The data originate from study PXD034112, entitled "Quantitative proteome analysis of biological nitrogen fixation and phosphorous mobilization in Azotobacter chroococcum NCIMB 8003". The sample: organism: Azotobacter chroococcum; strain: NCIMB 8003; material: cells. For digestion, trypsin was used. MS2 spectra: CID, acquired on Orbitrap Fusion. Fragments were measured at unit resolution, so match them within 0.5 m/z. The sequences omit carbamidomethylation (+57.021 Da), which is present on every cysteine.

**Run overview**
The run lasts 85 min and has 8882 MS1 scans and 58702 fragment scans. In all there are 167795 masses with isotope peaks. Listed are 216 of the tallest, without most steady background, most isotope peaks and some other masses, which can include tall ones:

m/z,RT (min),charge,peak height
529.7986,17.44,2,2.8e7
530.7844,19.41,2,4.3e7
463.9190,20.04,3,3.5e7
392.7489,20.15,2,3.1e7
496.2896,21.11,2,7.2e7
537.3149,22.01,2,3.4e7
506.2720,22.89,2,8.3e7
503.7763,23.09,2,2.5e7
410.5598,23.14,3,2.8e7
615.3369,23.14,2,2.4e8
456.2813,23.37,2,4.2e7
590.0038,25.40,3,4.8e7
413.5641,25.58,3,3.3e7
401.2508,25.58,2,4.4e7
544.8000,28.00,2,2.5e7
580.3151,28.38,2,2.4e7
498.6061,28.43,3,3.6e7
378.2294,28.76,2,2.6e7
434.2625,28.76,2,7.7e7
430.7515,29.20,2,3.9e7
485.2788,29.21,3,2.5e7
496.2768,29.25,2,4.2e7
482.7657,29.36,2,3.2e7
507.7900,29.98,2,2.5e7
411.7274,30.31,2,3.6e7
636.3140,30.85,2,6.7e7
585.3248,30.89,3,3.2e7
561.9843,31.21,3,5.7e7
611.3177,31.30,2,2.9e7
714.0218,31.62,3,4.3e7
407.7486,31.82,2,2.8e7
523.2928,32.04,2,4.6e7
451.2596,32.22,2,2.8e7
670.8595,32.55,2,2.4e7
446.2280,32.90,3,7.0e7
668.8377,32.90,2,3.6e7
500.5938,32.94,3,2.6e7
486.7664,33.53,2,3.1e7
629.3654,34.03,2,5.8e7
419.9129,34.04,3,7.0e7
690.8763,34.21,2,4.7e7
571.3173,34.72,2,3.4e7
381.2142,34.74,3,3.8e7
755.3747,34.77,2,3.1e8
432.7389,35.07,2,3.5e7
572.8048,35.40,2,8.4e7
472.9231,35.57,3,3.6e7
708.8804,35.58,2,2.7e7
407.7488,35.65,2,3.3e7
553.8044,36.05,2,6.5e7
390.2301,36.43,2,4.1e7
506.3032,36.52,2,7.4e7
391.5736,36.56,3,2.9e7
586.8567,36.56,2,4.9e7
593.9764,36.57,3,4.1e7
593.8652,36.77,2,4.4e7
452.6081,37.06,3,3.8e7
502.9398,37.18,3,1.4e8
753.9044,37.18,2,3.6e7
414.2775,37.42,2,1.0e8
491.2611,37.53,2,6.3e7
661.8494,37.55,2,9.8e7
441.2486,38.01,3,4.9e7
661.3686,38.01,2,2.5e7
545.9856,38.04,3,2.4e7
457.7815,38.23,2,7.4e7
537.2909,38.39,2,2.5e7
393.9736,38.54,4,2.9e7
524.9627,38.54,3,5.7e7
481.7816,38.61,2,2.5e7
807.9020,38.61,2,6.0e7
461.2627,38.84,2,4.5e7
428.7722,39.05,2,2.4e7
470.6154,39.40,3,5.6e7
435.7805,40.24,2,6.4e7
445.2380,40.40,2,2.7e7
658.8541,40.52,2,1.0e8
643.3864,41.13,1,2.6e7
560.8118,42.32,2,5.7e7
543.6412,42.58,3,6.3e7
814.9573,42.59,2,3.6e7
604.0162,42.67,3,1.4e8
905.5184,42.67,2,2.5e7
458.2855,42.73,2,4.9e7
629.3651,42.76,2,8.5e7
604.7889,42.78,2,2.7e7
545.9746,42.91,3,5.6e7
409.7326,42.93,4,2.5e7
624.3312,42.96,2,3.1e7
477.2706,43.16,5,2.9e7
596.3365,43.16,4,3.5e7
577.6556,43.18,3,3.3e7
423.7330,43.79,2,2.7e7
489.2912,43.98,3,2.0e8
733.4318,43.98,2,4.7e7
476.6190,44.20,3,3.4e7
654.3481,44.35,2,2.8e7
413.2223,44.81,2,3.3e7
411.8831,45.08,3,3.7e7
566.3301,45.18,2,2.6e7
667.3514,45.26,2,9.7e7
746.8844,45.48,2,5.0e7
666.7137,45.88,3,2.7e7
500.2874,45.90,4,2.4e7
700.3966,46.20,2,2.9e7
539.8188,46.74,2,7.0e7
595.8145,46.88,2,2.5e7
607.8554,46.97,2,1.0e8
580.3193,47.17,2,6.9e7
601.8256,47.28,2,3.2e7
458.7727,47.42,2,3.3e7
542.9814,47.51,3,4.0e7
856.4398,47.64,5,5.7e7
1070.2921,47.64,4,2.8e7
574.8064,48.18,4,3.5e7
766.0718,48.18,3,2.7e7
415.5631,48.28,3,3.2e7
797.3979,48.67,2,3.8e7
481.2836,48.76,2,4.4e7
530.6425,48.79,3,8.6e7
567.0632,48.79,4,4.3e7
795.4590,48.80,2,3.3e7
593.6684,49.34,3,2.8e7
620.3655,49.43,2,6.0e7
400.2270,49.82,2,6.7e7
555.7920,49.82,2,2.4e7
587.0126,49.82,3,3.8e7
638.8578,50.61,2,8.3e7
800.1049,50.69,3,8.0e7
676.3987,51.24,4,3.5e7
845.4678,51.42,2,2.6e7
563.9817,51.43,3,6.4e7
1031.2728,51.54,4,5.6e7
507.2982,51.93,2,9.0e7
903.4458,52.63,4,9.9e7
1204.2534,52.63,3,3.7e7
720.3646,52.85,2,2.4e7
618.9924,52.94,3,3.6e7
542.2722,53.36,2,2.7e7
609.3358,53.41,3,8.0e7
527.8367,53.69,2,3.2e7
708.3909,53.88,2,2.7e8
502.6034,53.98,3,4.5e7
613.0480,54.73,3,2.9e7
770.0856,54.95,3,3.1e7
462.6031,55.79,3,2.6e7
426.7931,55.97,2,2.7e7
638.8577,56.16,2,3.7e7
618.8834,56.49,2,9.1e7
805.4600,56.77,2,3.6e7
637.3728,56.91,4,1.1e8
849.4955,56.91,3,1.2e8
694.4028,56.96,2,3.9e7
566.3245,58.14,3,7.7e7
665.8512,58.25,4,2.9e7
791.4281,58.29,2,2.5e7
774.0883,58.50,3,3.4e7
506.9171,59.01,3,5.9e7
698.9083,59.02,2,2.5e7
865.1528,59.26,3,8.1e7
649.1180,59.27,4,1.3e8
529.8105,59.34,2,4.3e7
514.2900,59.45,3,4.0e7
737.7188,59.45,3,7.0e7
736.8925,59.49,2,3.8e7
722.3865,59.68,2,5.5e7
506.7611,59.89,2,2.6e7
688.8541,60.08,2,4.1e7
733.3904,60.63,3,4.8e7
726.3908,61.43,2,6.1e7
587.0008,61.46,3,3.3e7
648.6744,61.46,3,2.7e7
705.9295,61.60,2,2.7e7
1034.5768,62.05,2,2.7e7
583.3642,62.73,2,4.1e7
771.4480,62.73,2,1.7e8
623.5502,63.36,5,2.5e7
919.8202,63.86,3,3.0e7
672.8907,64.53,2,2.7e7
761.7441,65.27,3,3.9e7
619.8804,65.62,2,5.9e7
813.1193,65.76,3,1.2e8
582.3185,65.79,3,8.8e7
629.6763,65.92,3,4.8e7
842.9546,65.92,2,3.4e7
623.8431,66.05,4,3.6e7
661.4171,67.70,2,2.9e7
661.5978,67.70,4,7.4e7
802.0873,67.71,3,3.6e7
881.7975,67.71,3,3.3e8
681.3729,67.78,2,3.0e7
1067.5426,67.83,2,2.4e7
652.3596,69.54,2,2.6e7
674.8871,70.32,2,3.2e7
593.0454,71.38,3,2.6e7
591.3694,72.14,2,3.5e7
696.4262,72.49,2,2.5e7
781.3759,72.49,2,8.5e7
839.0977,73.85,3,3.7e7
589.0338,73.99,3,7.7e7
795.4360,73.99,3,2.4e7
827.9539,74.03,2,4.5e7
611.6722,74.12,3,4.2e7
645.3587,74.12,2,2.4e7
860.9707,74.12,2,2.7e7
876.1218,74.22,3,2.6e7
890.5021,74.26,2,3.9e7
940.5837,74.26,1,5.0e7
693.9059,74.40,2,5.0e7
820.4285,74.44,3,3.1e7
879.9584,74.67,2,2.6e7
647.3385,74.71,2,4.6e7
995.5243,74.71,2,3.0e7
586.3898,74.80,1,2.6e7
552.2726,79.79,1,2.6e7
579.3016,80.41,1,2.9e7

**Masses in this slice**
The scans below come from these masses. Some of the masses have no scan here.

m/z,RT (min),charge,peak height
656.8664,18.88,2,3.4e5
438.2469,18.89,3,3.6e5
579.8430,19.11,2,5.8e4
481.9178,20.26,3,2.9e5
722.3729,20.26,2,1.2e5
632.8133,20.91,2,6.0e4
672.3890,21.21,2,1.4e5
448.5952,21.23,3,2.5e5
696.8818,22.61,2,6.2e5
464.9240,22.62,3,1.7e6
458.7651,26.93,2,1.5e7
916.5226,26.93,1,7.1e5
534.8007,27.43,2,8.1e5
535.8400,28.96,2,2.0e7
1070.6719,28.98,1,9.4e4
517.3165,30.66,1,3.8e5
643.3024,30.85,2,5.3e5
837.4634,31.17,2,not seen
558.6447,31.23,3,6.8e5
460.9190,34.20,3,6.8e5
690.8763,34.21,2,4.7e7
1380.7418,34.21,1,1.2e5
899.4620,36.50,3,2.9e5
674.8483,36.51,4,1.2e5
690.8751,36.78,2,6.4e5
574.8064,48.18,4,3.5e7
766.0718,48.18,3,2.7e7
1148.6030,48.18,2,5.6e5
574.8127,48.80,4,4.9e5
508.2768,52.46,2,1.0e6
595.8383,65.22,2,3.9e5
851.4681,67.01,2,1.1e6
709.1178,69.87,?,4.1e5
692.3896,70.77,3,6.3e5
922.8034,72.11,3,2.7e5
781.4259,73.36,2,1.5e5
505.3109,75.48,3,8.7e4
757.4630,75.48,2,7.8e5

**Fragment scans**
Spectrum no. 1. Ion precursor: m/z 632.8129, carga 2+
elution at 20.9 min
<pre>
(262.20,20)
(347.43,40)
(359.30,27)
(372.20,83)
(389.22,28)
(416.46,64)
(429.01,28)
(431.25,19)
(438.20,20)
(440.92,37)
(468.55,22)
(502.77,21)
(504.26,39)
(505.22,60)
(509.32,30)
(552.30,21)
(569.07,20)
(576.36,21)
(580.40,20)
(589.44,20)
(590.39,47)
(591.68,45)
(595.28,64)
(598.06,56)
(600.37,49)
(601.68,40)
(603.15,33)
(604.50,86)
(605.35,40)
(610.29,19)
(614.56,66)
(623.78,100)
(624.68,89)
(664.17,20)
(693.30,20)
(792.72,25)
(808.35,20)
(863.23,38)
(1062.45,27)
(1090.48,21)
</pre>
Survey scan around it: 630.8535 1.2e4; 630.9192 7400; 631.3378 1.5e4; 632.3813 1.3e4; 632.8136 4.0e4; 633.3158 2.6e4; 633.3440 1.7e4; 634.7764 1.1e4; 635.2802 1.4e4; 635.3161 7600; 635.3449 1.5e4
Explained peaks: no assignments
Proposed peptides: none found

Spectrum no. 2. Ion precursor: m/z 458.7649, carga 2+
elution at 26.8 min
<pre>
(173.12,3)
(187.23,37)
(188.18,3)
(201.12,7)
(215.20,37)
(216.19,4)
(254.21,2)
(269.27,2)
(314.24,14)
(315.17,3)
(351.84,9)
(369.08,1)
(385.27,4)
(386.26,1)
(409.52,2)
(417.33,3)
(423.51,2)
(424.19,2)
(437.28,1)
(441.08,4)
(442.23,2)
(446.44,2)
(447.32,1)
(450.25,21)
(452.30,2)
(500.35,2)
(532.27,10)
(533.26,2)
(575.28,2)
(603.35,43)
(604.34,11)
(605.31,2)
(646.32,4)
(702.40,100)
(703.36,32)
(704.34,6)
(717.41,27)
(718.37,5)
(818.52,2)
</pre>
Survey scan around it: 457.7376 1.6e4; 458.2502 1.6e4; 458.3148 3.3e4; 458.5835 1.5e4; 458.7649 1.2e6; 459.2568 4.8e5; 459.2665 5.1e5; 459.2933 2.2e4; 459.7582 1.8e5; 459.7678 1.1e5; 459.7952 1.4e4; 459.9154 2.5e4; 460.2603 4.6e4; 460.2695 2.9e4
Explained peaks: 417.33 -> y4, 532.27 -> y5 +D, 603.35 -> y6 +A, 702.40 -> y7 +V, 351.84 -> y7++, 215.20 -> b2 +TL, 314.24 -> b3 +V, 385.27 -> b4 +A, 201.12 -> y2-NH3, 187.23 -> a2, 386.26 -> b4 isotope, 533.26 -> y5 isotope, 604.34 -> y6 isotope, 703.36 -> y7 isotope
Proposed peptides:
1. TLVADAQAK (99%)

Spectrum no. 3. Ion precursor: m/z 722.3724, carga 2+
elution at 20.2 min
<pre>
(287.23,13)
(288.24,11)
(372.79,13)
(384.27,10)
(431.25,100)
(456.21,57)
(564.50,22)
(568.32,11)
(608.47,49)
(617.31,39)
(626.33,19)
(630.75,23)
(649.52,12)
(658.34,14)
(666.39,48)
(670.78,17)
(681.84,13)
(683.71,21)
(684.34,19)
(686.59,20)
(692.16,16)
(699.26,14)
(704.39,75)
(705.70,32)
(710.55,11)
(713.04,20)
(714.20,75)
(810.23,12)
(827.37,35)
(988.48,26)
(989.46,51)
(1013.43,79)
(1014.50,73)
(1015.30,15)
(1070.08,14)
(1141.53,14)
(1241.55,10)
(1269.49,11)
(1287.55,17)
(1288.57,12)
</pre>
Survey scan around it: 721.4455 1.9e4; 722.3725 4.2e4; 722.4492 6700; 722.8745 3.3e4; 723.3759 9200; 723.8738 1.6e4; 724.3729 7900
Explained peaks: 431.25 -> y3 +KQR, 617.31 -> y5 +AD, 988.48 -> y8 +ELE, 1287.55 -> y11 +SPD, 456.21 -> b4, 827.37 -> b7 +ELE, 1013.43 -> b9 +AD, 1141.53 -> b10 +K, 1269.49 -> b11 +Q, 568.32 -> b5-NH3, 1241.55 -> a11, 714.20 -> prec-NH3++, 1288.57 -> y11 isotope
Proposed peptides:
1. RSPDELEADKQR (99%)

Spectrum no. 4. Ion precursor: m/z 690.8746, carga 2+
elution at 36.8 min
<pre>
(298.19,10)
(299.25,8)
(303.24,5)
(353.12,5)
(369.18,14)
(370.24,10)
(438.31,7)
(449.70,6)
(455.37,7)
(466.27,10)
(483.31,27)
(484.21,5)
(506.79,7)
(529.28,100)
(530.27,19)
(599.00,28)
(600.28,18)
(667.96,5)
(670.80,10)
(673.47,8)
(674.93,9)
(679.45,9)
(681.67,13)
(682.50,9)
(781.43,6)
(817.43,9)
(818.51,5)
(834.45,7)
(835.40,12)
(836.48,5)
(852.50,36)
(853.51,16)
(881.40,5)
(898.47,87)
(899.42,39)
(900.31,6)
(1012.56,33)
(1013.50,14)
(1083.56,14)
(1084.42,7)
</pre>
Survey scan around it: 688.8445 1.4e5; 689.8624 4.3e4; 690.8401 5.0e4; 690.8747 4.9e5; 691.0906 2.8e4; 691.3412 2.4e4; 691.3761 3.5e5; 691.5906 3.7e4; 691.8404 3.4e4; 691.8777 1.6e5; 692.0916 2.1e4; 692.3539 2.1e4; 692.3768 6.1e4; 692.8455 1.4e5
Explained peaks: 303.24 -> y2 +QR, 529.28 -> y4 +PE, 600.28 -> y5 +A, 898.47 -> y8 +PNS, 449.70 -> y8++, 1012.56 -> y9 +N, 506.79 -> y9++, 1083.56 -> y10 +A, 599.00 -> y11++ +I, 298.19 -> b3 +AII, 369.18 -> b4 +A, 483.31 -> b5 +N, 781.43 -> b8 +PNS, 852.50 -> b9 +A, 881.40 -> y8-NH3, 466.27 -> b5-NH3, 834.45 -> b9-H2O, 835.40 -> b9-NH3, 455.37 -> a5, 484.21 -> b5 isotope, 530.27 -> y4 isotope, 836.48 -> b9-NH3 isotope, 853.51 -> b9 isotope, 899.42 -> y8 isotope, 1013.50 -> y9 isotope, 1084.42 -> y10 isotope
Proposed peptides:
1. AIIANPNSAPEQR (99%)

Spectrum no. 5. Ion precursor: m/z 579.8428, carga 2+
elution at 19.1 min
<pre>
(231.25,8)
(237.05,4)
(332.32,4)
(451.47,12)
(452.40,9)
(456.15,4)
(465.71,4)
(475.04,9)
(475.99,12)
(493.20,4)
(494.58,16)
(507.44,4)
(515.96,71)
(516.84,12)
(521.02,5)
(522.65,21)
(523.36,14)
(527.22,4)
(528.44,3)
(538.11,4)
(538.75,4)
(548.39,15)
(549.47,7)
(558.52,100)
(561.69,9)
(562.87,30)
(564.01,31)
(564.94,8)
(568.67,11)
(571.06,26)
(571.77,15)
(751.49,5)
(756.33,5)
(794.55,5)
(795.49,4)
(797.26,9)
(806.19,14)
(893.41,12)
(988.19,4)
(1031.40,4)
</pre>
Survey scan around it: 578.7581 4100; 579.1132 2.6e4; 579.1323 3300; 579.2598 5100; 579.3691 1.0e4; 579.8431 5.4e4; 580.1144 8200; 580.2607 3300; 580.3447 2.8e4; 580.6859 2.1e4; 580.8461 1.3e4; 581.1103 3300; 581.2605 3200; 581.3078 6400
Explained peaks: 493.20 -> y4, 794.55 -> y7 +TAE, 515.96 -> y9++ +VH, 571.06 -> prec-H2O++, 571.77 -> prec-NH3++
Proposed peptides:
1. KVHTAEFKAK (35%)

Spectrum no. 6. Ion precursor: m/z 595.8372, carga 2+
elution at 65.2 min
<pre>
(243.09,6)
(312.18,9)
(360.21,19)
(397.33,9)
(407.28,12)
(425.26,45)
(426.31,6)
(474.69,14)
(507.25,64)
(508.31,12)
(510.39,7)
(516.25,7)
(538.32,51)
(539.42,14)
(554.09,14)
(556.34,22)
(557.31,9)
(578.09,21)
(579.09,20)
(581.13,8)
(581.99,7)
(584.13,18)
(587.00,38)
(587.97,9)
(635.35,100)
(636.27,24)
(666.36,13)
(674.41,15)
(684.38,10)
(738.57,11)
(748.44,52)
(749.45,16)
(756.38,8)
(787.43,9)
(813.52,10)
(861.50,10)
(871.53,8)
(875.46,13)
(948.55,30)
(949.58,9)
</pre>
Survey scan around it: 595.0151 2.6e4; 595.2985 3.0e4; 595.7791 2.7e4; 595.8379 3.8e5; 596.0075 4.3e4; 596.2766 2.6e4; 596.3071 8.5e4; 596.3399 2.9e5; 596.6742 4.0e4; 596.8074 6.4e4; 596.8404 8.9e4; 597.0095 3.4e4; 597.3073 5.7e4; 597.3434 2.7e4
Explained peaks: 360.21 -> y3 +NAR, 507.25 -> y4 +F, 635.35 -> y5 +Q, 748.44 -> y6 +L, 861.50 -> y7 +L, 948.55 -> y8 +S, 474.69 -> y8++, 243.09 -> b2 +EL, 556.34 -> b5 +SLL, 684.38 -> b6 +Q, 312.18 -> b3-H2O, 425.26 -> b4-H2O, 538.32 -> b5-H2O, 666.36 -> b6-H2O, 813.52 -> b7-H2O, 587.00 -> prec-H2O++, 426.31 -> b4-H2O isotope, 508.31 -> y4 isotope, 539.42 -> b5-H2O isotope, 557.31 -> b5 isotope, 636.27 -> y5 isotope, 749.45 -> y6 isotope, 949.58 -> y8 isotope
Proposed peptides:
1. ELSLLQFNAR (99%)

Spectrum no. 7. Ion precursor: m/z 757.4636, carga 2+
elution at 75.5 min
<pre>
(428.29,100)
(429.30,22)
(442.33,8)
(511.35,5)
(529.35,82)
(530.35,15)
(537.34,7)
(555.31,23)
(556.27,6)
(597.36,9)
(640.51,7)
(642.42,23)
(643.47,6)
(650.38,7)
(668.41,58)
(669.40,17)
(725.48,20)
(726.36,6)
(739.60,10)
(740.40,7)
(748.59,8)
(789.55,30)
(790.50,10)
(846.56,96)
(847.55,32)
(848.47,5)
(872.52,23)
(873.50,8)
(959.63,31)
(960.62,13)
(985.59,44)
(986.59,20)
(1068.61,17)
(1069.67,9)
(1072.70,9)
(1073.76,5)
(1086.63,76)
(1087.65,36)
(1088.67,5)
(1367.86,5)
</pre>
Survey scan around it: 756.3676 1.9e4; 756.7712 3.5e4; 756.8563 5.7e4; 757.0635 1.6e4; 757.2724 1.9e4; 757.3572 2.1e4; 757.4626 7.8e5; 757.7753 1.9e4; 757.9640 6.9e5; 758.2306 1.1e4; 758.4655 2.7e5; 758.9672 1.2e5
Explained peaks: 428.29 -> y4, 529.35 -> y5 +T, 642.42 -> y6 +L, 789.55 -> y7 +F, 846.56 -> y8 +G, 959.63 -> y9 +L, 1072.70 -> y10 +L, 442.33 -> b5, 555.31 -> b6 +L, 668.41 -> b7 +L, 725.48 -> b8 +G, 872.52 -> b9 +F, 985.59 -> b10 +L, 1086.63 -> b11 +T, 1367.86 -> b14 +PIA, 511.35 -> y5-H2O, 537.34 -> b6-H2O, 650.38 -> b7-H2O, 1068.61 -> b11-H2O, 640.51 -> a7, 748.59 -> prec-H2O++, 429.30 -> y4 isotope, 530.35 -> y5 isotope, 556.27 -> b6 isotope, 643.47 -> y6 isotope, 669.40 -> b7 isotope, 726.36 -> b8 isotope, 790.50 -> y7 isotope, 847.55 -> y8 isotope, 873.50 -> b9 isotope, 960.62 -> y9 isotope, 986.59 -> b10 isotope, 1069.67 -> b11-H2O isotope, 1073.76 -> y10 isotope, 1087.65 -> b11 isotope
Proposed peptides:
1. AAADLLLGFLTPIAK (99%)

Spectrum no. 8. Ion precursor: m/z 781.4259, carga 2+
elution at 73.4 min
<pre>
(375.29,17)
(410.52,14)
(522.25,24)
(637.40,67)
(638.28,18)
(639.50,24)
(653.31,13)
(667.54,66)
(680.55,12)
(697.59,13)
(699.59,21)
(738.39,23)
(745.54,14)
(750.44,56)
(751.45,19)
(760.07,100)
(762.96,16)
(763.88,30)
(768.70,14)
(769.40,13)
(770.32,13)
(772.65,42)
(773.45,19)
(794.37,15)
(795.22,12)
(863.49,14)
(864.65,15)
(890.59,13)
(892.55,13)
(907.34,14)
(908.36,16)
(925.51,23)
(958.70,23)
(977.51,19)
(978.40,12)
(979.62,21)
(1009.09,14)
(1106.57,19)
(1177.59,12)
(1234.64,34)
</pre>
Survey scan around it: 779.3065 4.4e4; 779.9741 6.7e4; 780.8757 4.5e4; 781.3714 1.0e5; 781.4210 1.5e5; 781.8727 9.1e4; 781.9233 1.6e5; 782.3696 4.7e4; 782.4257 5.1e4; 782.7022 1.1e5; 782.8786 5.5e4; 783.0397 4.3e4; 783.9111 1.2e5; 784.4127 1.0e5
Explained peaks: 375.29 -> y3 +TVR, 522.25 -> y4 +F, 637.40 -> y5 +D, 750.44 -> y6 +I, 863.49 -> y7 +L, 977.51 -> y8 +N, 1106.57 -> y9 +E, 1177.59 -> y10 +A, 1234.64 -> y11 +G, 667.54 -> y12++ +V, 925.51 -> b9, 794.37 -> b8-H2O, 772.65 -> prec-H2O++, 638.28 -> y5 isotope, 751.45 -> y6 isotope, 978.40 -> y8 isotope
Proposed peptides:
1. EVVGAENLIDFTVR (99%)

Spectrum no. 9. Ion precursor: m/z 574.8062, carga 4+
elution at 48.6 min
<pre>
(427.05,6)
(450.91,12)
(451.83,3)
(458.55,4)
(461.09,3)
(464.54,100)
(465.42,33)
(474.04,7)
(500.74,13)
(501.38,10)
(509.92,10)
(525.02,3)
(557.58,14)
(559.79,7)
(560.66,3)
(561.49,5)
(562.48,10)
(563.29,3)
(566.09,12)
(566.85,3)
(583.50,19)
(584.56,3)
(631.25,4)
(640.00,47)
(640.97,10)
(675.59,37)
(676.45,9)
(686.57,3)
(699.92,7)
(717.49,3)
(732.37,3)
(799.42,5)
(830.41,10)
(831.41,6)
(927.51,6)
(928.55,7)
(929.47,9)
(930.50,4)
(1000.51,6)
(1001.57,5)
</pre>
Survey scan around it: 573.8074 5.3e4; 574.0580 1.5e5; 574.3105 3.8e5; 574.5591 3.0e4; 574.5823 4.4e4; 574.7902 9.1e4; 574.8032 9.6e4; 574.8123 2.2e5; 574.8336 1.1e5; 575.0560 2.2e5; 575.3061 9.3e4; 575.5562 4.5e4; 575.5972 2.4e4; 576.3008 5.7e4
Explained peaks: 583.50 -> y10++, 675.59 -> y12++ +AI, 450.91 -> y12+++, 566.09 -> b11++, 732.37 -> b14++ +FNA, 830.41 -> b8-H2O, 929.47 -> b9-H2O, 557.58 -> b11-H2O++, 509.92 -> b10++ or y9++, 640.00 -> y11++ or b12++
Proposed peptides:
1. EAPLHVSNVAIFNAETNKADR (90%)

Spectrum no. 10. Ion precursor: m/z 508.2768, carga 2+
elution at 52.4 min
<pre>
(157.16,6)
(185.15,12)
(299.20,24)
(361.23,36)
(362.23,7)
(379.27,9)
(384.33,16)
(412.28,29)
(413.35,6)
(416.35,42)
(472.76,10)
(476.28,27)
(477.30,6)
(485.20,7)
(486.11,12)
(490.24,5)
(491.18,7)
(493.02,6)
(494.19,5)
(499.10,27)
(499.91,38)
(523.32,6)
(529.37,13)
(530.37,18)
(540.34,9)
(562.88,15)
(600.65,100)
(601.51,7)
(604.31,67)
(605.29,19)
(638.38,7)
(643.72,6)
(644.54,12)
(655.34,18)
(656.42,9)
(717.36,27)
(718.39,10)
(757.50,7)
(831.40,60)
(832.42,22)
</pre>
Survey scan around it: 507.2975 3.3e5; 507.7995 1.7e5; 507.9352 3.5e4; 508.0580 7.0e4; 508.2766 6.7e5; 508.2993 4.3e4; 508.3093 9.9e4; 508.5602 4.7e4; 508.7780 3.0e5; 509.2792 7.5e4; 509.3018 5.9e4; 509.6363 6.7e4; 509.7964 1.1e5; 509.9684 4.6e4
Explained peaks: 361.23 -> y2 +WR, 476.28 -> y3 +D, 604.31 -> y4 +Q, 717.36 -> y5 +I, 831.40 -> y6 +N, 416.35 -> y6++, 472.76 -> y7++ +L, 185.15 -> b2 +AL, 299.20 -> b3 +N, 412.28 -> b4 +I, 540.34 -> b5 +Q, 655.34 -> b6 +D, 523.32 -> b5-NH3, 638.38 -> b6-NH3, 384.33 -> a4, 499.10 -> prec-H2O++, 362.23 -> y2 isotope, 413.35 -> b4 isotope, 477.30 -> y3 isotope, 605.29 -> y4 isotope, 656.42 -> b6 isotope, 718.39 -> y5 isotope, 832.42 -> y6 isotope
Proposed peptides:
1. ALNIQDWR (99%)

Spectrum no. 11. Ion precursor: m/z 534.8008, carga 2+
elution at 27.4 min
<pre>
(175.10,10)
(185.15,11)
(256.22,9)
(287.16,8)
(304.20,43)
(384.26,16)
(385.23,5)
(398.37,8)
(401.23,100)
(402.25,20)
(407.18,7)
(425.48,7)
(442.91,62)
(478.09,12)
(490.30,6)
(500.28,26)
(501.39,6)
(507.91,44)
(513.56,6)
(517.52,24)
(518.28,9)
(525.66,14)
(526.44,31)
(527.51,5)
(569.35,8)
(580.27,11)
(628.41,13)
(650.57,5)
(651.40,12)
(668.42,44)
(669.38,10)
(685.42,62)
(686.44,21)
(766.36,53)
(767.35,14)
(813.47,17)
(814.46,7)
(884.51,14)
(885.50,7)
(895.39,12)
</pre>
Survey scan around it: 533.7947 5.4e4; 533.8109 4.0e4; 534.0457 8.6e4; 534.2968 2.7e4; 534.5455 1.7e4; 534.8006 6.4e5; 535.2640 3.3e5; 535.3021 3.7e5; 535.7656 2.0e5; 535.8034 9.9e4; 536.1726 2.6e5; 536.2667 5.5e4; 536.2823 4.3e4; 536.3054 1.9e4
Explained peaks: 175.10 -> y1 +R, 304.20 -> y2 +E, 401.23 -> y3 +P, 500.28 -> y4 +V, 628.41 -> y5 +Q, 685.42 -> y6 +G, 813.47 -> y7 +Q, 407.18 -> y7++, 884.51 -> y8 +A, 442.91 -> y8++, 185.15 -> b2 +LA, 256.22 -> b3 +A, 384.26 -> b4 +Q, 569.35 -> b6 +GQ, 668.42 -> b7 +V, 287.16 -> y2-NH3, 398.37 -> y7-H2O++, 651.40 -> b7-NH3, 525.66 -> prec-H2O++, 385.23 -> b4 isotope, 402.25 -> y3 isotope, 501.39 -> y4 isotope, 669.38 -> b7 isotope, 686.44 -> y6 isotope, 814.46 -> y7 isotope, 885.50 -> y8 isotope
Proposed peptides:
1. LAAQGQVPER (99%)

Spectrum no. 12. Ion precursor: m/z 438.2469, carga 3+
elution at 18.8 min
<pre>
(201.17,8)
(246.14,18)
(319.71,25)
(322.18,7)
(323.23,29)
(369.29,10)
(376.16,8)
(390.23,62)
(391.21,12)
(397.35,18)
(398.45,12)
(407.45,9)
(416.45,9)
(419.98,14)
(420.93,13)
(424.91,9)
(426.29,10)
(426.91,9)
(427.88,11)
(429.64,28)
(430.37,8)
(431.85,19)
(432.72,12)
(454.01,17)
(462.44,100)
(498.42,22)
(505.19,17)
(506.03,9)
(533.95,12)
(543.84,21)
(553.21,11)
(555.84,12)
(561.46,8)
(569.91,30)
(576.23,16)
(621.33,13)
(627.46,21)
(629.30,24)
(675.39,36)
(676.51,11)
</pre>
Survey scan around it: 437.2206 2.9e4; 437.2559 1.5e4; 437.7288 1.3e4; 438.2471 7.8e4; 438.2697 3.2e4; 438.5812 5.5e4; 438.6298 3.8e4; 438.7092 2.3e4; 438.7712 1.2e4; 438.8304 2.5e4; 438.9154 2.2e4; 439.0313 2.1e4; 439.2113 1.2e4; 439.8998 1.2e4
Explained peaks: 390.23 -> y3 +SQR, 505.19 -> y4 +D, 576.23 -> y5 +A, 675.39 -> y6 +V, 319.71 -> b5++, 369.29 -> b6++ +V, 462.44 -> b8++ +AD, 569.91 -> b10++ or y10-H2O++, 391.21 -> y3 isotope, 676.51 -> y6 isotope
Proposed peptides:
1. RRPVEVADSQR (95%)

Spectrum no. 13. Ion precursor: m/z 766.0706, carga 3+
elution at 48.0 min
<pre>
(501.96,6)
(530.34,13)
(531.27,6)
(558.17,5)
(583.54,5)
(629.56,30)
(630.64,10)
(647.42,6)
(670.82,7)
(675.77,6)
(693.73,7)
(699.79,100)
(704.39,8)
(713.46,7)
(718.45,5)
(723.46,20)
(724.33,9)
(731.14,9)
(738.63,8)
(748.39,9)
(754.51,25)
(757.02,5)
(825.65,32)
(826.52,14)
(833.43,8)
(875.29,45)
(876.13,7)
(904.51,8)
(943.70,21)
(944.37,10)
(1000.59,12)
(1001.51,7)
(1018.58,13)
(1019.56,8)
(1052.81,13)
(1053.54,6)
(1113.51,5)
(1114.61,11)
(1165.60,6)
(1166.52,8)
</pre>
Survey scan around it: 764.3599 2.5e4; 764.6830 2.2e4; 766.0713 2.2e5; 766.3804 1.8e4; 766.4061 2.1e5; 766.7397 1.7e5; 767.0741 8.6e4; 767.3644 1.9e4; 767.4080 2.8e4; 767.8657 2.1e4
Explained peaks: 704.39 -> y6, 833.43 -> y7 +E, 904.51 -> y8 +A, 1165.60 -> y10 +FN, 583.54 -> y10++, 825.65 -> y15++, 875.29 -> y16++ +V, 943.70 -> y17++ +H, 629.56 -> y17+++, 699.79 -> y19+++ +PL, 647.42 -> b6, 530.34 -> b5-H2O, 1114.61 -> b11-NH3, 1052.81 -> b20-H2O++, 723.46 -> b14-H2O++ or y20+++, 1018.58 -> y9 or b10
Proposed peptides:
1. EAPLHVSNVAIFNAETNKADR (90%)

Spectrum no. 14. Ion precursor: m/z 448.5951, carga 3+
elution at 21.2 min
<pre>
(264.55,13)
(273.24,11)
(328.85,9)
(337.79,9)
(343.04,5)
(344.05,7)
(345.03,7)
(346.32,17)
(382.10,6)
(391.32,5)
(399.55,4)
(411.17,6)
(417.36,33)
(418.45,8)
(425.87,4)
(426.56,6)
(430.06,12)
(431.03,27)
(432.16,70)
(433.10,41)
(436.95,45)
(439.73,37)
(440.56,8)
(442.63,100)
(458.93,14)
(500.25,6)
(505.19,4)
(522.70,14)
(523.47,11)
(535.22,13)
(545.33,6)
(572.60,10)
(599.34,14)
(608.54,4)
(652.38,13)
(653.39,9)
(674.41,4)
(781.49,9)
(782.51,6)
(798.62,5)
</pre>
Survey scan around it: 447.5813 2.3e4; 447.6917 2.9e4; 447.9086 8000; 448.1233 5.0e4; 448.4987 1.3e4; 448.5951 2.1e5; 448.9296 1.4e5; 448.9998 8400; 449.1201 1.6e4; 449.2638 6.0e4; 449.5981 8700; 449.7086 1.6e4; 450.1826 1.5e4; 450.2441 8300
Explained peaks: 346.32 -> y3 +AKK, 417.36 -> y4 +A, 545.33 -> y5 +Q, 273.24 -> y5++, 674.41 -> y6 +E, 337.79 -> y6++, 458.93 -> y8++ +LE, 522.70 -> y9++ +K, 572.60 -> y10++ +V, 382.10 -> y10+++, 535.22 -> b10++, 328.85 -> y6-H2O++, 411.17 -> b4-NH3, 652.38 -> b6-H2O, 781.49 -> b7-H2O, 391.32 -> b7-H2O++, 442.63 -> prec-H2O+++, 418.45 -> y4 isotope
Proposed peptides:
1. EAVKLEEQAAKK (99%)

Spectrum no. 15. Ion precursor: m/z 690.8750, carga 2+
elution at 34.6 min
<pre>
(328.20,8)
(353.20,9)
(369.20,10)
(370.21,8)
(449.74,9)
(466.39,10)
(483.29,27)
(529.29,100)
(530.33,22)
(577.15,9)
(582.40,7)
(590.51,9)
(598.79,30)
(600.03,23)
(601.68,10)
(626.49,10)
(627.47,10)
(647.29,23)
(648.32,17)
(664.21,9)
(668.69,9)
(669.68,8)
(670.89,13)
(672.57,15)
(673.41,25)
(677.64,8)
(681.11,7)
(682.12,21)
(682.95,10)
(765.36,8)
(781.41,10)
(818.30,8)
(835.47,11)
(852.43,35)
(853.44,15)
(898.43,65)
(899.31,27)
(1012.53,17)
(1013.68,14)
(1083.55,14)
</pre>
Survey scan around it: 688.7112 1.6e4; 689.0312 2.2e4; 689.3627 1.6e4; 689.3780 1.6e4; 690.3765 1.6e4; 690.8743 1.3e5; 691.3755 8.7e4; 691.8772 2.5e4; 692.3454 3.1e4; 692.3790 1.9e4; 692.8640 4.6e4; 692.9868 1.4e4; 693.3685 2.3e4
Same precursor as scan 4, but 2 min earlier. The peaks in common include that scan's b8, b9, y4, y8, y8++, y9, y10 and y11++.
Explained peaks: 529.29 -> y4, 898.43 -> y8, 449.74 -> y8++, 1012.53 -> y9 +N, 1083.55 -> y10 +A, 598.79 -> y11++ +I, 369.20 -> b4, 483.29 -> b5 +N, 781.41 -> b8 +PNS, 852.43 -> b9 +A, 582.40 -> y5-H2O, 835.47 -> b9-NH3, 682.12 -> prec-H2O++, 530.33 -> y4 isotope, 853.44 -> b9 isotope, 899.31 -> y8 isotope, 1013.68 -> y9 isotope
Proposed peptides:
1. AIIANPNSAPEQR (99%)

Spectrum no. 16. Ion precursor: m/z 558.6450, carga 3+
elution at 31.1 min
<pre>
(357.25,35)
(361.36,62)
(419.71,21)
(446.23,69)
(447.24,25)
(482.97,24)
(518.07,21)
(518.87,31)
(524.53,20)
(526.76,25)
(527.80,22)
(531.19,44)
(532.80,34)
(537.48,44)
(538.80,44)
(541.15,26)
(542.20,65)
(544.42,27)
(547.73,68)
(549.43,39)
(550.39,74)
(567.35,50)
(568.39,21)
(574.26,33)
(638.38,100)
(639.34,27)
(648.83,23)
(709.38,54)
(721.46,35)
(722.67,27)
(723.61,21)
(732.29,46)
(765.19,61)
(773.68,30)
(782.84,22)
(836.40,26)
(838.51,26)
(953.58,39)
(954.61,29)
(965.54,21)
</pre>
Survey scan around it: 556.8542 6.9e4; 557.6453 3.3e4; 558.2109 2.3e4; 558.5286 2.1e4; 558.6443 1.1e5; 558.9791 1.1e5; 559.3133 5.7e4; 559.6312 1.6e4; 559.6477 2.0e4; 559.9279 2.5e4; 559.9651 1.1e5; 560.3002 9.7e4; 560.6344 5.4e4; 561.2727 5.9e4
Explained peaks: 446.23 -> y4, 574.26 -> y5 +K, 721.46 -> y6 +F, 361.36 -> y6++, 836.40 -> y7 +D, 965.54 -> y8 +E, 518.87 -> y9++ +A, 357.25 -> b3 +RTV, 567.35 -> b5 +PL, 638.38 -> b6 +A, 838.51 -> b8 +AE, 419.71 -> b8++, 953.58 -> b9 +D, 709.38 -> b7 or y13++, 447.24 -> y4 isotope, 568.39 -> b5 isotope, 639.34 -> b6 isotope, 954.61 -> b9 isotope
Proposed peptides:
1. RTVPLAAEDFKGQNK (99%)

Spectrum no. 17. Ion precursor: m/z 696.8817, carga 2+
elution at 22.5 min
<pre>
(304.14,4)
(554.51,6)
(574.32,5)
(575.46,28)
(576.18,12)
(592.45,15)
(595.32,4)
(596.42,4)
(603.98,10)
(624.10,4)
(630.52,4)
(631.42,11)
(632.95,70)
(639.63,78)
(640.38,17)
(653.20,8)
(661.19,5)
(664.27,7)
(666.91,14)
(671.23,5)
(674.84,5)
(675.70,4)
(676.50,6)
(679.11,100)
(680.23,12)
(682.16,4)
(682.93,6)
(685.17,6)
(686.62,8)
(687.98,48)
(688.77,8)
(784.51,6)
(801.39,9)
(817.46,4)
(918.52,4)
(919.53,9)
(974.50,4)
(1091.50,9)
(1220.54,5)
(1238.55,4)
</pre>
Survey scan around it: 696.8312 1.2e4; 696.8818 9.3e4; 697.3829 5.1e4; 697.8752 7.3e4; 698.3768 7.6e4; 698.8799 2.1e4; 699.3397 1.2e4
Explained peaks: 592.45 -> y5, 974.50 -> y8 +RPE, 639.63 -> y10++ +FR, 575.46 -> b4, 801.39 -> b6 +PE, 574.32 -> y5-H2O, 630.52 -> y10-H2O++, 784.51 -> b6-NH3, 687.98 -> prec-H2O++
Proposed peptides:
1. DFRRPEPYKGK (90%)

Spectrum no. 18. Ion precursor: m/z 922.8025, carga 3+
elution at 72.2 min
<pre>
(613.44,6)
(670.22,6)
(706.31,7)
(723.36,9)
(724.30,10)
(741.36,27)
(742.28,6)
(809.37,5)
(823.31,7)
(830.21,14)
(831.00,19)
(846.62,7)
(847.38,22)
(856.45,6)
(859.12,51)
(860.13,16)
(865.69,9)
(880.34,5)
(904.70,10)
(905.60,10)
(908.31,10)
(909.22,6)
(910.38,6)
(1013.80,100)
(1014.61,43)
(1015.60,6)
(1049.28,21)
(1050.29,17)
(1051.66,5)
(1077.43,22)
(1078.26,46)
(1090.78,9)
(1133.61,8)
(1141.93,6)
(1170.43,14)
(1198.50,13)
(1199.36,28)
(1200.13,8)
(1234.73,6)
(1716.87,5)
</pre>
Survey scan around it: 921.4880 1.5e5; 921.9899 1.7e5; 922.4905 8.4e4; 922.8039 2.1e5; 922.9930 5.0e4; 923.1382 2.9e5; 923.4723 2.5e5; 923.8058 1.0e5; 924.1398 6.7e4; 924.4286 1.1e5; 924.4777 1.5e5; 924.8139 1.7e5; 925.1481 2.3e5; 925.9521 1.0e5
Explained peaks: 1716.87 -> y15, 859.12 -> y15++, 1013.80 -> y18++ +PLV, 1049.28 -> y19++ +A, 1077.43 -> y20++ +G, 1141.93 -> y21++ +Q, 1170.43 -> y22++ +G, 1198.50 -> y23++ +G, 823.31 -> y24+++ +A, 613.44 -> b7, 670.22 -> b8 +G, 741.36 -> b9 +A, 723.36 -> b9-H2O, 724.30 -> b9-NH3, 908.31 -> b19++ or y16++, 742.28 -> b9 isotope
Proposed peptides:
1. DLAAGGQGAPLVPAFHQALFADDNSQR (90%)

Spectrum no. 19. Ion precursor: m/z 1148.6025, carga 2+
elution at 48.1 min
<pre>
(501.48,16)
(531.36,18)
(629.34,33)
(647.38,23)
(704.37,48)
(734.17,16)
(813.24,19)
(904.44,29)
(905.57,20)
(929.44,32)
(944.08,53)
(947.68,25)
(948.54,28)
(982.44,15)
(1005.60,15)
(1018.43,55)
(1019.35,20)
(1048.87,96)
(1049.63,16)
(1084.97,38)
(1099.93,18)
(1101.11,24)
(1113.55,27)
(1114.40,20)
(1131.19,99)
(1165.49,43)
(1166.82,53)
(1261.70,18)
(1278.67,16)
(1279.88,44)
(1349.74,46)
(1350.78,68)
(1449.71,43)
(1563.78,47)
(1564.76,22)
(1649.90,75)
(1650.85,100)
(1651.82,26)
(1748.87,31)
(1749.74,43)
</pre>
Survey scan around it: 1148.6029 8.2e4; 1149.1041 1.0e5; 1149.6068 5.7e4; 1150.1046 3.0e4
Same neutral mass as scan 13, in a different charge state and at about the same time. Shared peaks include that scan's b6, y6, y8 and y10.
Explained peaks: 704.37 -> y6, 904.44 -> y8 +AE, 1165.49 -> y10 +FN, 1349.74 -> y12 +AI, 1649.90 -> y15 +SNV, 1748.87 -> y16 +V, 1048.87 -> y19++ +PLH, 647.38 -> b6, 734.17 -> b7 +S, 947.68 -> b9 +NV, 629.34 -> b6-H2O, 929.44 -> b9-H2O, 1113.55 -> b11-H2O, 1018.43 -> y9 or b10, 1261.70 -> b12-NH3 or y11-NH3, 1278.67 -> y11 or b12, 905.57 -> y8 isotope, 1114.40 -> b11-H2O isotope
Proposed peptides:
1. EAPLHVSNVAIFNAETNKADR (99%)

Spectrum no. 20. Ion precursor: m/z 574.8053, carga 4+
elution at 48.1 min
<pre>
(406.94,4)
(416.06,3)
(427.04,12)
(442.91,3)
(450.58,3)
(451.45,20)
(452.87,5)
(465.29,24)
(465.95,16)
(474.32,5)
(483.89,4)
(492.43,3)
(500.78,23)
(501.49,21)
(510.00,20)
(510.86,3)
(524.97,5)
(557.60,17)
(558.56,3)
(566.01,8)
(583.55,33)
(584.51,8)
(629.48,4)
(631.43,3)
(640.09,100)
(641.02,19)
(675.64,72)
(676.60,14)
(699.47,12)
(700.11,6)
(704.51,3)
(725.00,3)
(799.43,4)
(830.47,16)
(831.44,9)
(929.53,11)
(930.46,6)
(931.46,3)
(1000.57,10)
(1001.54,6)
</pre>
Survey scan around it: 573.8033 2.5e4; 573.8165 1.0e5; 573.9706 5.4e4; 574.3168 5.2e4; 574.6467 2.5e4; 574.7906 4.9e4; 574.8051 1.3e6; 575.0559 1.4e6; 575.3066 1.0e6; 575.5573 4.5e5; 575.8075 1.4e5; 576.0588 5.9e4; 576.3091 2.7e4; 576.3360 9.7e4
The same neutral mass as scan 13, in a different charge state and at about the same time. The peaks in common include that scan's y6, y10++ and y19+++.
Explained peaks: 704.51 -> y6, 452.87 -> y8++ +AE, 583.55 -> y10++ +FN, 427.04 -> y11+++ +I, 675.64 -> y12++ +A, 725.00 -> y13++ +V, 699.47 -> y19+++, 474.32 -> b9++, 830.47 -> b8-H2O, 929.53 -> b9-H2O, 557.60 -> b11-H2O++, 510.00 -> b10++ or y9++, 640.09 -> b12++ or y11++
Proposed peptides:
1. EAPLHVSNVAIFNAETNKADR (90%)

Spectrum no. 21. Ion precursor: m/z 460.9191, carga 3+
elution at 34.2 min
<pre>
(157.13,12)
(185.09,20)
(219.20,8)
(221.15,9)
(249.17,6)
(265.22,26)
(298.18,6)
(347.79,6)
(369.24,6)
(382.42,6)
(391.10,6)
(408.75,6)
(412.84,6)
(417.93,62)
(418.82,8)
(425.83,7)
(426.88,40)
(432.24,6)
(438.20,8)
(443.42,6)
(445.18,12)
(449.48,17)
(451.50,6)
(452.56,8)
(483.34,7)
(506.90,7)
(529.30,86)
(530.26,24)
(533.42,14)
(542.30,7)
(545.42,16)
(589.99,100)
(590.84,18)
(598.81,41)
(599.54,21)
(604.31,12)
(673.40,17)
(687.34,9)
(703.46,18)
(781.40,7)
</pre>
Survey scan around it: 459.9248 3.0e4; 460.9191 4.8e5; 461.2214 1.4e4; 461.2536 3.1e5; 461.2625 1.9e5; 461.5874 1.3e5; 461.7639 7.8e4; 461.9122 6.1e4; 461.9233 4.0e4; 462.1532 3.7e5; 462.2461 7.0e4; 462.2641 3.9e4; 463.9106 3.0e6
Same neutral mass as scan 15, in a different charge state and at about the same time. Recurring here: scan 15's b4, b5, b8, y4 and y11++.
Explained peaks: 432.24 -> y3 +EQR, 529.30 -> y4 +P, 265.22 -> y4++, 687.34 -> y6 +SA, 506.90 -> y9++ +NPN, 542.30 -> y10++ +A, 598.81 -> y11++ +I, 185.09 -> b2 +AI, 298.18 -> b3 +I, 369.24 -> b4 +A, 483.34 -> b5 +N, 347.79 -> b7++ +PN, 781.40 -> b8 +S, 426.88 -> b9++ +A, 533.42 -> y10-H2O++, 589.99 -> y11-H2O++, 382.42 -> b8-H2O++, 417.93 -> b9-H2O++, 157.13 -> a2 or y1-H2O, 530.26 -> y4 isotope
Proposed peptides:
1. AIIANPNSAPEQR (99%)

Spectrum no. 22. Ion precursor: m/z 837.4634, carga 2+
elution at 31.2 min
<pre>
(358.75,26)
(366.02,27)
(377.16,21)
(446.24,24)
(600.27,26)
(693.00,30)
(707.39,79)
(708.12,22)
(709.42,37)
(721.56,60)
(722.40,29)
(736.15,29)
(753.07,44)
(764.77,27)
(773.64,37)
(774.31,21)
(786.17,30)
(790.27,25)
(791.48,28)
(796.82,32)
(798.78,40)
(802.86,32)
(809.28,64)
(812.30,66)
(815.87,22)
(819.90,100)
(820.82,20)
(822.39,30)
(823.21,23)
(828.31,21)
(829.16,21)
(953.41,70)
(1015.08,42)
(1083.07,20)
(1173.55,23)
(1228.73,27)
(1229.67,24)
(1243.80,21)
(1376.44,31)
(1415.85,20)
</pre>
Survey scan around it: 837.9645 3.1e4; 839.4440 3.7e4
The same neutral mass as scan 16, at another charge and at about the same time. Shared peaks include that scan's b9, y4 and y6.
Explained peaks: 446.24 -> y4, 721.56 -> y6 +FK, 709.42 -> b7, 953.41 -> b9 +ED, 1228.73 -> b11 +FK, 707.39 -> b13++ +GQ, 828.31 -> prec-H2O++, 722.40 -> y6 isotope, 1229.67 -> b11 isotope
Proposed peptides:
1. RTVPLAAEDFKGQNK (90%)

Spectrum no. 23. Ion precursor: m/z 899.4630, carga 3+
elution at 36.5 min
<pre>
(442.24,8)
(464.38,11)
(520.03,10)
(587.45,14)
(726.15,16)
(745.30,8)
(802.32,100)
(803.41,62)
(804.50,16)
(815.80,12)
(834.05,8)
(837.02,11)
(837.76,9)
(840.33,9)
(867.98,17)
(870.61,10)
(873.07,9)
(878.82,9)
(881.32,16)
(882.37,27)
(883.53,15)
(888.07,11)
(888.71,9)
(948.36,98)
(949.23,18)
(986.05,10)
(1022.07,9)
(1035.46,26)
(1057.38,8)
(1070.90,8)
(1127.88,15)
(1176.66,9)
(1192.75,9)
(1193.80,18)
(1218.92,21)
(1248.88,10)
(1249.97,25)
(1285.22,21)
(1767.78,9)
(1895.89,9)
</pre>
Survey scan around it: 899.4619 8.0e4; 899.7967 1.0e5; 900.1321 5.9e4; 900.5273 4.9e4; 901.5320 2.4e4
Explained peaks: 520.03 -> y4, 802.32 -> y7 +PNA, 815.80 -> y15++, 986.05 -> y18++ +NNL, 1035.46 -> y19++ +V, 1070.90 -> y20++ +A, 1127.88 -> y21++ +N, 1192.75 -> y22++ +E, 1248.88 -> y23++ +I, 442.24 -> b4, 726.15 -> b7 +NAV, 840.33 -> b8 +N, 948.36 -> b18++, 881.32 -> b17-H2O++, 803.41 -> y7 isotope
Proposed peptides:
1. KAIENAVNNLRGGQTVNDPNAEESR (90%)

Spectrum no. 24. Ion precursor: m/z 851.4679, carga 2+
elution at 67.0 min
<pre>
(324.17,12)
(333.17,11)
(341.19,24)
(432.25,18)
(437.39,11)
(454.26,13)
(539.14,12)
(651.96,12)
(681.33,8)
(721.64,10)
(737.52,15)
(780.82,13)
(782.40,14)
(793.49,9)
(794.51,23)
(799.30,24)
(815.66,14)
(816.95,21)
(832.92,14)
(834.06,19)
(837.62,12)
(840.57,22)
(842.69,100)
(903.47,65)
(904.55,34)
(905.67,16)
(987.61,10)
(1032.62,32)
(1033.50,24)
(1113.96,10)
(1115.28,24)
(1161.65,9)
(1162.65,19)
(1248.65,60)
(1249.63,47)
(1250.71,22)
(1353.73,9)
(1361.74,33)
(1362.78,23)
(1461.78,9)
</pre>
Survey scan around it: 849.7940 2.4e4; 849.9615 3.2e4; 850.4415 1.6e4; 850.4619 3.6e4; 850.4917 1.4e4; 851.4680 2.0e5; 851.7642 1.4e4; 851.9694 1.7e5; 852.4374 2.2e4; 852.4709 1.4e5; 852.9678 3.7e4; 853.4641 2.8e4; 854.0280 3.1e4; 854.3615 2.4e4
Explained peaks: 333.17 -> y3 +DAK, 432.25 -> y4 +V, 903.47 -> y8, 1032.62 -> y9 +E, 1161.65 -> y10 +E, 1248.65 -> y11 +S, 1361.74 -> y12 +I, 681.33 -> y12++, 341.19 -> b3 +QLV, 454.26 -> b4 +I, 799.30 -> b7 +SEE, 324.17 -> b3-NH3, 437.39 -> b4-NH3, 782.40 -> b7-NH3, 842.69 -> prec-H2O++, 904.55 -> y8 isotope, 1033.50 -> y9 isotope, 1249.63 -> y11 isotope, 1362.78 -> y12 isotope
Proposed peptides:
1. QLVISEEPFQVVDAK (99%)

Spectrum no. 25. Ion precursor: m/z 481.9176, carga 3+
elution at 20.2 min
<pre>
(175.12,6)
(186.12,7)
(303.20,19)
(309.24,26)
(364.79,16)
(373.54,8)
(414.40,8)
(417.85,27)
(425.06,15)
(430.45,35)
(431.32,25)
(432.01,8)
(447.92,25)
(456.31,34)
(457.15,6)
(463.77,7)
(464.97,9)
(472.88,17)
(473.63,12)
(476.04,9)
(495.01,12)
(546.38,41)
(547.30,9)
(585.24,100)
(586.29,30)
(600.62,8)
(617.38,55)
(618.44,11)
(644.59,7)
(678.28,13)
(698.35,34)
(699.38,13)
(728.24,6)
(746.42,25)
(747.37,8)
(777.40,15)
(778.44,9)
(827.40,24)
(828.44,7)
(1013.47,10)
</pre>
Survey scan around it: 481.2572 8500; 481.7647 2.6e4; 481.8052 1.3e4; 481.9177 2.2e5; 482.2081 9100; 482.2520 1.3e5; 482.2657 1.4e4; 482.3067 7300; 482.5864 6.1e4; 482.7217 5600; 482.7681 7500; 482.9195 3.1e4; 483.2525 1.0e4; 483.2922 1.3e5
Same neutral mass as scan 3, at another charge and at about the same time. The peaks in common include scan 3's b4, b7, b9, y3 and y5.
Explained peaks: 175.12 -> y1 +R, 303.20 -> y2 +Q, 431.32 -> y3 +K, 546.38 -> y4 +D, 617.38 -> y5 +A, 309.24 -> y5++, 746.42 -> y6 +E, 373.54 -> y6++, 430.45 -> y7++ +L, 495.01 -> y8++ +E, 644.59 -> y11++ +SPD, 456.31 -> b4, 585.24 -> b5 +E, 698.35 -> b6 +L, 827.40 -> b7 +E, 1013.47 -> b9 +AD, 364.79 -> y6-H2O++, 476.04 -> prec-H2O+++, 457.15 -> b4 isotope, 547.30 -> y4 isotope, 586.29 -> b5 isotope, 618.44 -> y5 isotope, 699.38 -> b6 isotope, 747.37 -> y6 isotope, 828.44 -> b7 isotope
Proposed peptides:
1. RSPDELEADKQR (99%)

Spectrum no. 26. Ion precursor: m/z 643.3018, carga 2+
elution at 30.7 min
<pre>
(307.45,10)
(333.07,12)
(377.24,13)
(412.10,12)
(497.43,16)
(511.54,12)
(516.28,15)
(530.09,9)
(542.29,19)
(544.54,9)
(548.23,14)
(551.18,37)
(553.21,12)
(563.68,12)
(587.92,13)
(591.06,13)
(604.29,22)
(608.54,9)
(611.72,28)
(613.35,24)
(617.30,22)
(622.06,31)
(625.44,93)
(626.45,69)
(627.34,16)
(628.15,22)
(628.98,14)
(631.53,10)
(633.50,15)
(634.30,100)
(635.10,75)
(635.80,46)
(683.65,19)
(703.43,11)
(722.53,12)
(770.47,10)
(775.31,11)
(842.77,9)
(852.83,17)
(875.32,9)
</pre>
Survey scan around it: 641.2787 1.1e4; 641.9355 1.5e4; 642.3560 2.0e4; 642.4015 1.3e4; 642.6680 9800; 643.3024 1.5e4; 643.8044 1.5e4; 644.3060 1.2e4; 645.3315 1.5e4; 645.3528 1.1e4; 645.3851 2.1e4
Explained peaks: no assignments
Proposed peptides: unidentified

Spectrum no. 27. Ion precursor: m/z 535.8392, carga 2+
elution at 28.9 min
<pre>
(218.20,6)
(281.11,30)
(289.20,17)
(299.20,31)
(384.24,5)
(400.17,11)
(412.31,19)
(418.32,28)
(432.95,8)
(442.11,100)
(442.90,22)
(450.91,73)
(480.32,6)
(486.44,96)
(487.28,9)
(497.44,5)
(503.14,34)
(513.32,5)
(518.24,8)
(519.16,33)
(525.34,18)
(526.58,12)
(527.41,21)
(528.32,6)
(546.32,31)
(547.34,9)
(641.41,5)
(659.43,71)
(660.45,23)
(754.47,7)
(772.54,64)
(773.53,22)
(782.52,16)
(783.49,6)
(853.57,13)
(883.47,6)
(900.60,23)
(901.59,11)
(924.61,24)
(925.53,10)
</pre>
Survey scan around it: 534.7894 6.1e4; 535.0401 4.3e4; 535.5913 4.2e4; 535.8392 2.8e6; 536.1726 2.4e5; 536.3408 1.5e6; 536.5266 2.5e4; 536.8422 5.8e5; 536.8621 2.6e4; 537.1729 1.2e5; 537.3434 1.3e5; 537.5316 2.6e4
Explained peaks: 218.20 -> y2 +AK, 289.20 -> y3 +A, 418.32 -> y4 +E, 546.32 -> y5 +K, 659.43 -> y6 +L, 772.54 -> y7 +L, 900.60 -> y8 +Q, 450.91 -> y8++, 486.44 -> y9++ +A, 299.20 -> b3 +VAQ, 412.31 -> b4 +L, 525.34 -> b5 +L, 782.52 -> b7 +KE, 853.57 -> b8 +A, 924.61 -> b9 +A, 400.17 -> y4-H2O, 641.41 -> y6-H2O, 883.47 -> y8-NH3, 281.11 -> b3-H2O, 384.24 -> a4, 497.44 -> a5, 547.34 -> y5 isotope, 660.45 -> y6 isotope, 773.53 -> y7 isotope, 783.49 -> b7 isotope, 901.59 -> y8 isotope, 925.53 -> b9 isotope
Proposed peptides:
1. VAQLLKEAAK (99%)

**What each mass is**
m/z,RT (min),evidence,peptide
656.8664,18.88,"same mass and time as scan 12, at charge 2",RRPVEVADSQR
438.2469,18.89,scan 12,RRPVEVADSQR
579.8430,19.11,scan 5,KVHTAEFKAK (only a guess)
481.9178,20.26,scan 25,RSPDELEADKQR
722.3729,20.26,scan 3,RSPDELEADKQR
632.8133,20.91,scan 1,unknown
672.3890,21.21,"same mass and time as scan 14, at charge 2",EAVKLEEQAAKK
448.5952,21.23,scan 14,EAVKLEEQAAKK
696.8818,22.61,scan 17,DFRRPEPYKGK
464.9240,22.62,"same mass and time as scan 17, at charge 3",DFRRPEPYKGK
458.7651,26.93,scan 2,TLVADAQAK
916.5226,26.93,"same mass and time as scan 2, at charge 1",TLVADAQAK
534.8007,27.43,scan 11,LAAQGQVPER
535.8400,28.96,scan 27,VAQLLKEAAK
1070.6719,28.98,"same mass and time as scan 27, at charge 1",VAQLLKEAAK
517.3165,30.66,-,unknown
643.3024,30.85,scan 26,unknown
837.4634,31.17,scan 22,RTVPLAAEDFKGQNK
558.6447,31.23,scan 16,RTVPLAAEDFKGQNK
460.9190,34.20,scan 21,AIIANPNSAPEQR
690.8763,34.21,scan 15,AIIANPNSAPEQR
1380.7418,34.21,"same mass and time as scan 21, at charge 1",AIIANPNSAPEQR
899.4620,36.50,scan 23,KAIENAVNNLRGGQTVNDPNAEESR
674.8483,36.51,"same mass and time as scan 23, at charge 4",KAIENAVNNLRGGQTVNDPNAEESR
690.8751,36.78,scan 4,AIIANPNSAPEQR
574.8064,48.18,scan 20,EAPLHVSNVAIFNAETNKADR
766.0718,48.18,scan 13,EAPLHVSNVAIFNAETNKADR
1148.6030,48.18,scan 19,EAPLHVSNVAIFNAETNKADR
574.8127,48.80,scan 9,EAPLHVSNVAIFNAETNKADR
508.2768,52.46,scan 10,ALNIQDWR
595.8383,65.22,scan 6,ELSLLQFNAR
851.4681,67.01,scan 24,QLVISEEPFQVVDAK
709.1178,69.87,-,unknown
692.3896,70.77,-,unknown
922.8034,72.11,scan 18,DLAAGGQGAPLVPAFHQALFADDNSQR
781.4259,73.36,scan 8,EVVGAENLIDFTVR
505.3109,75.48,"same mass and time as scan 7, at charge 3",AAADLLLGFLTPIAK
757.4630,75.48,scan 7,AAADLLLGFLTPIAK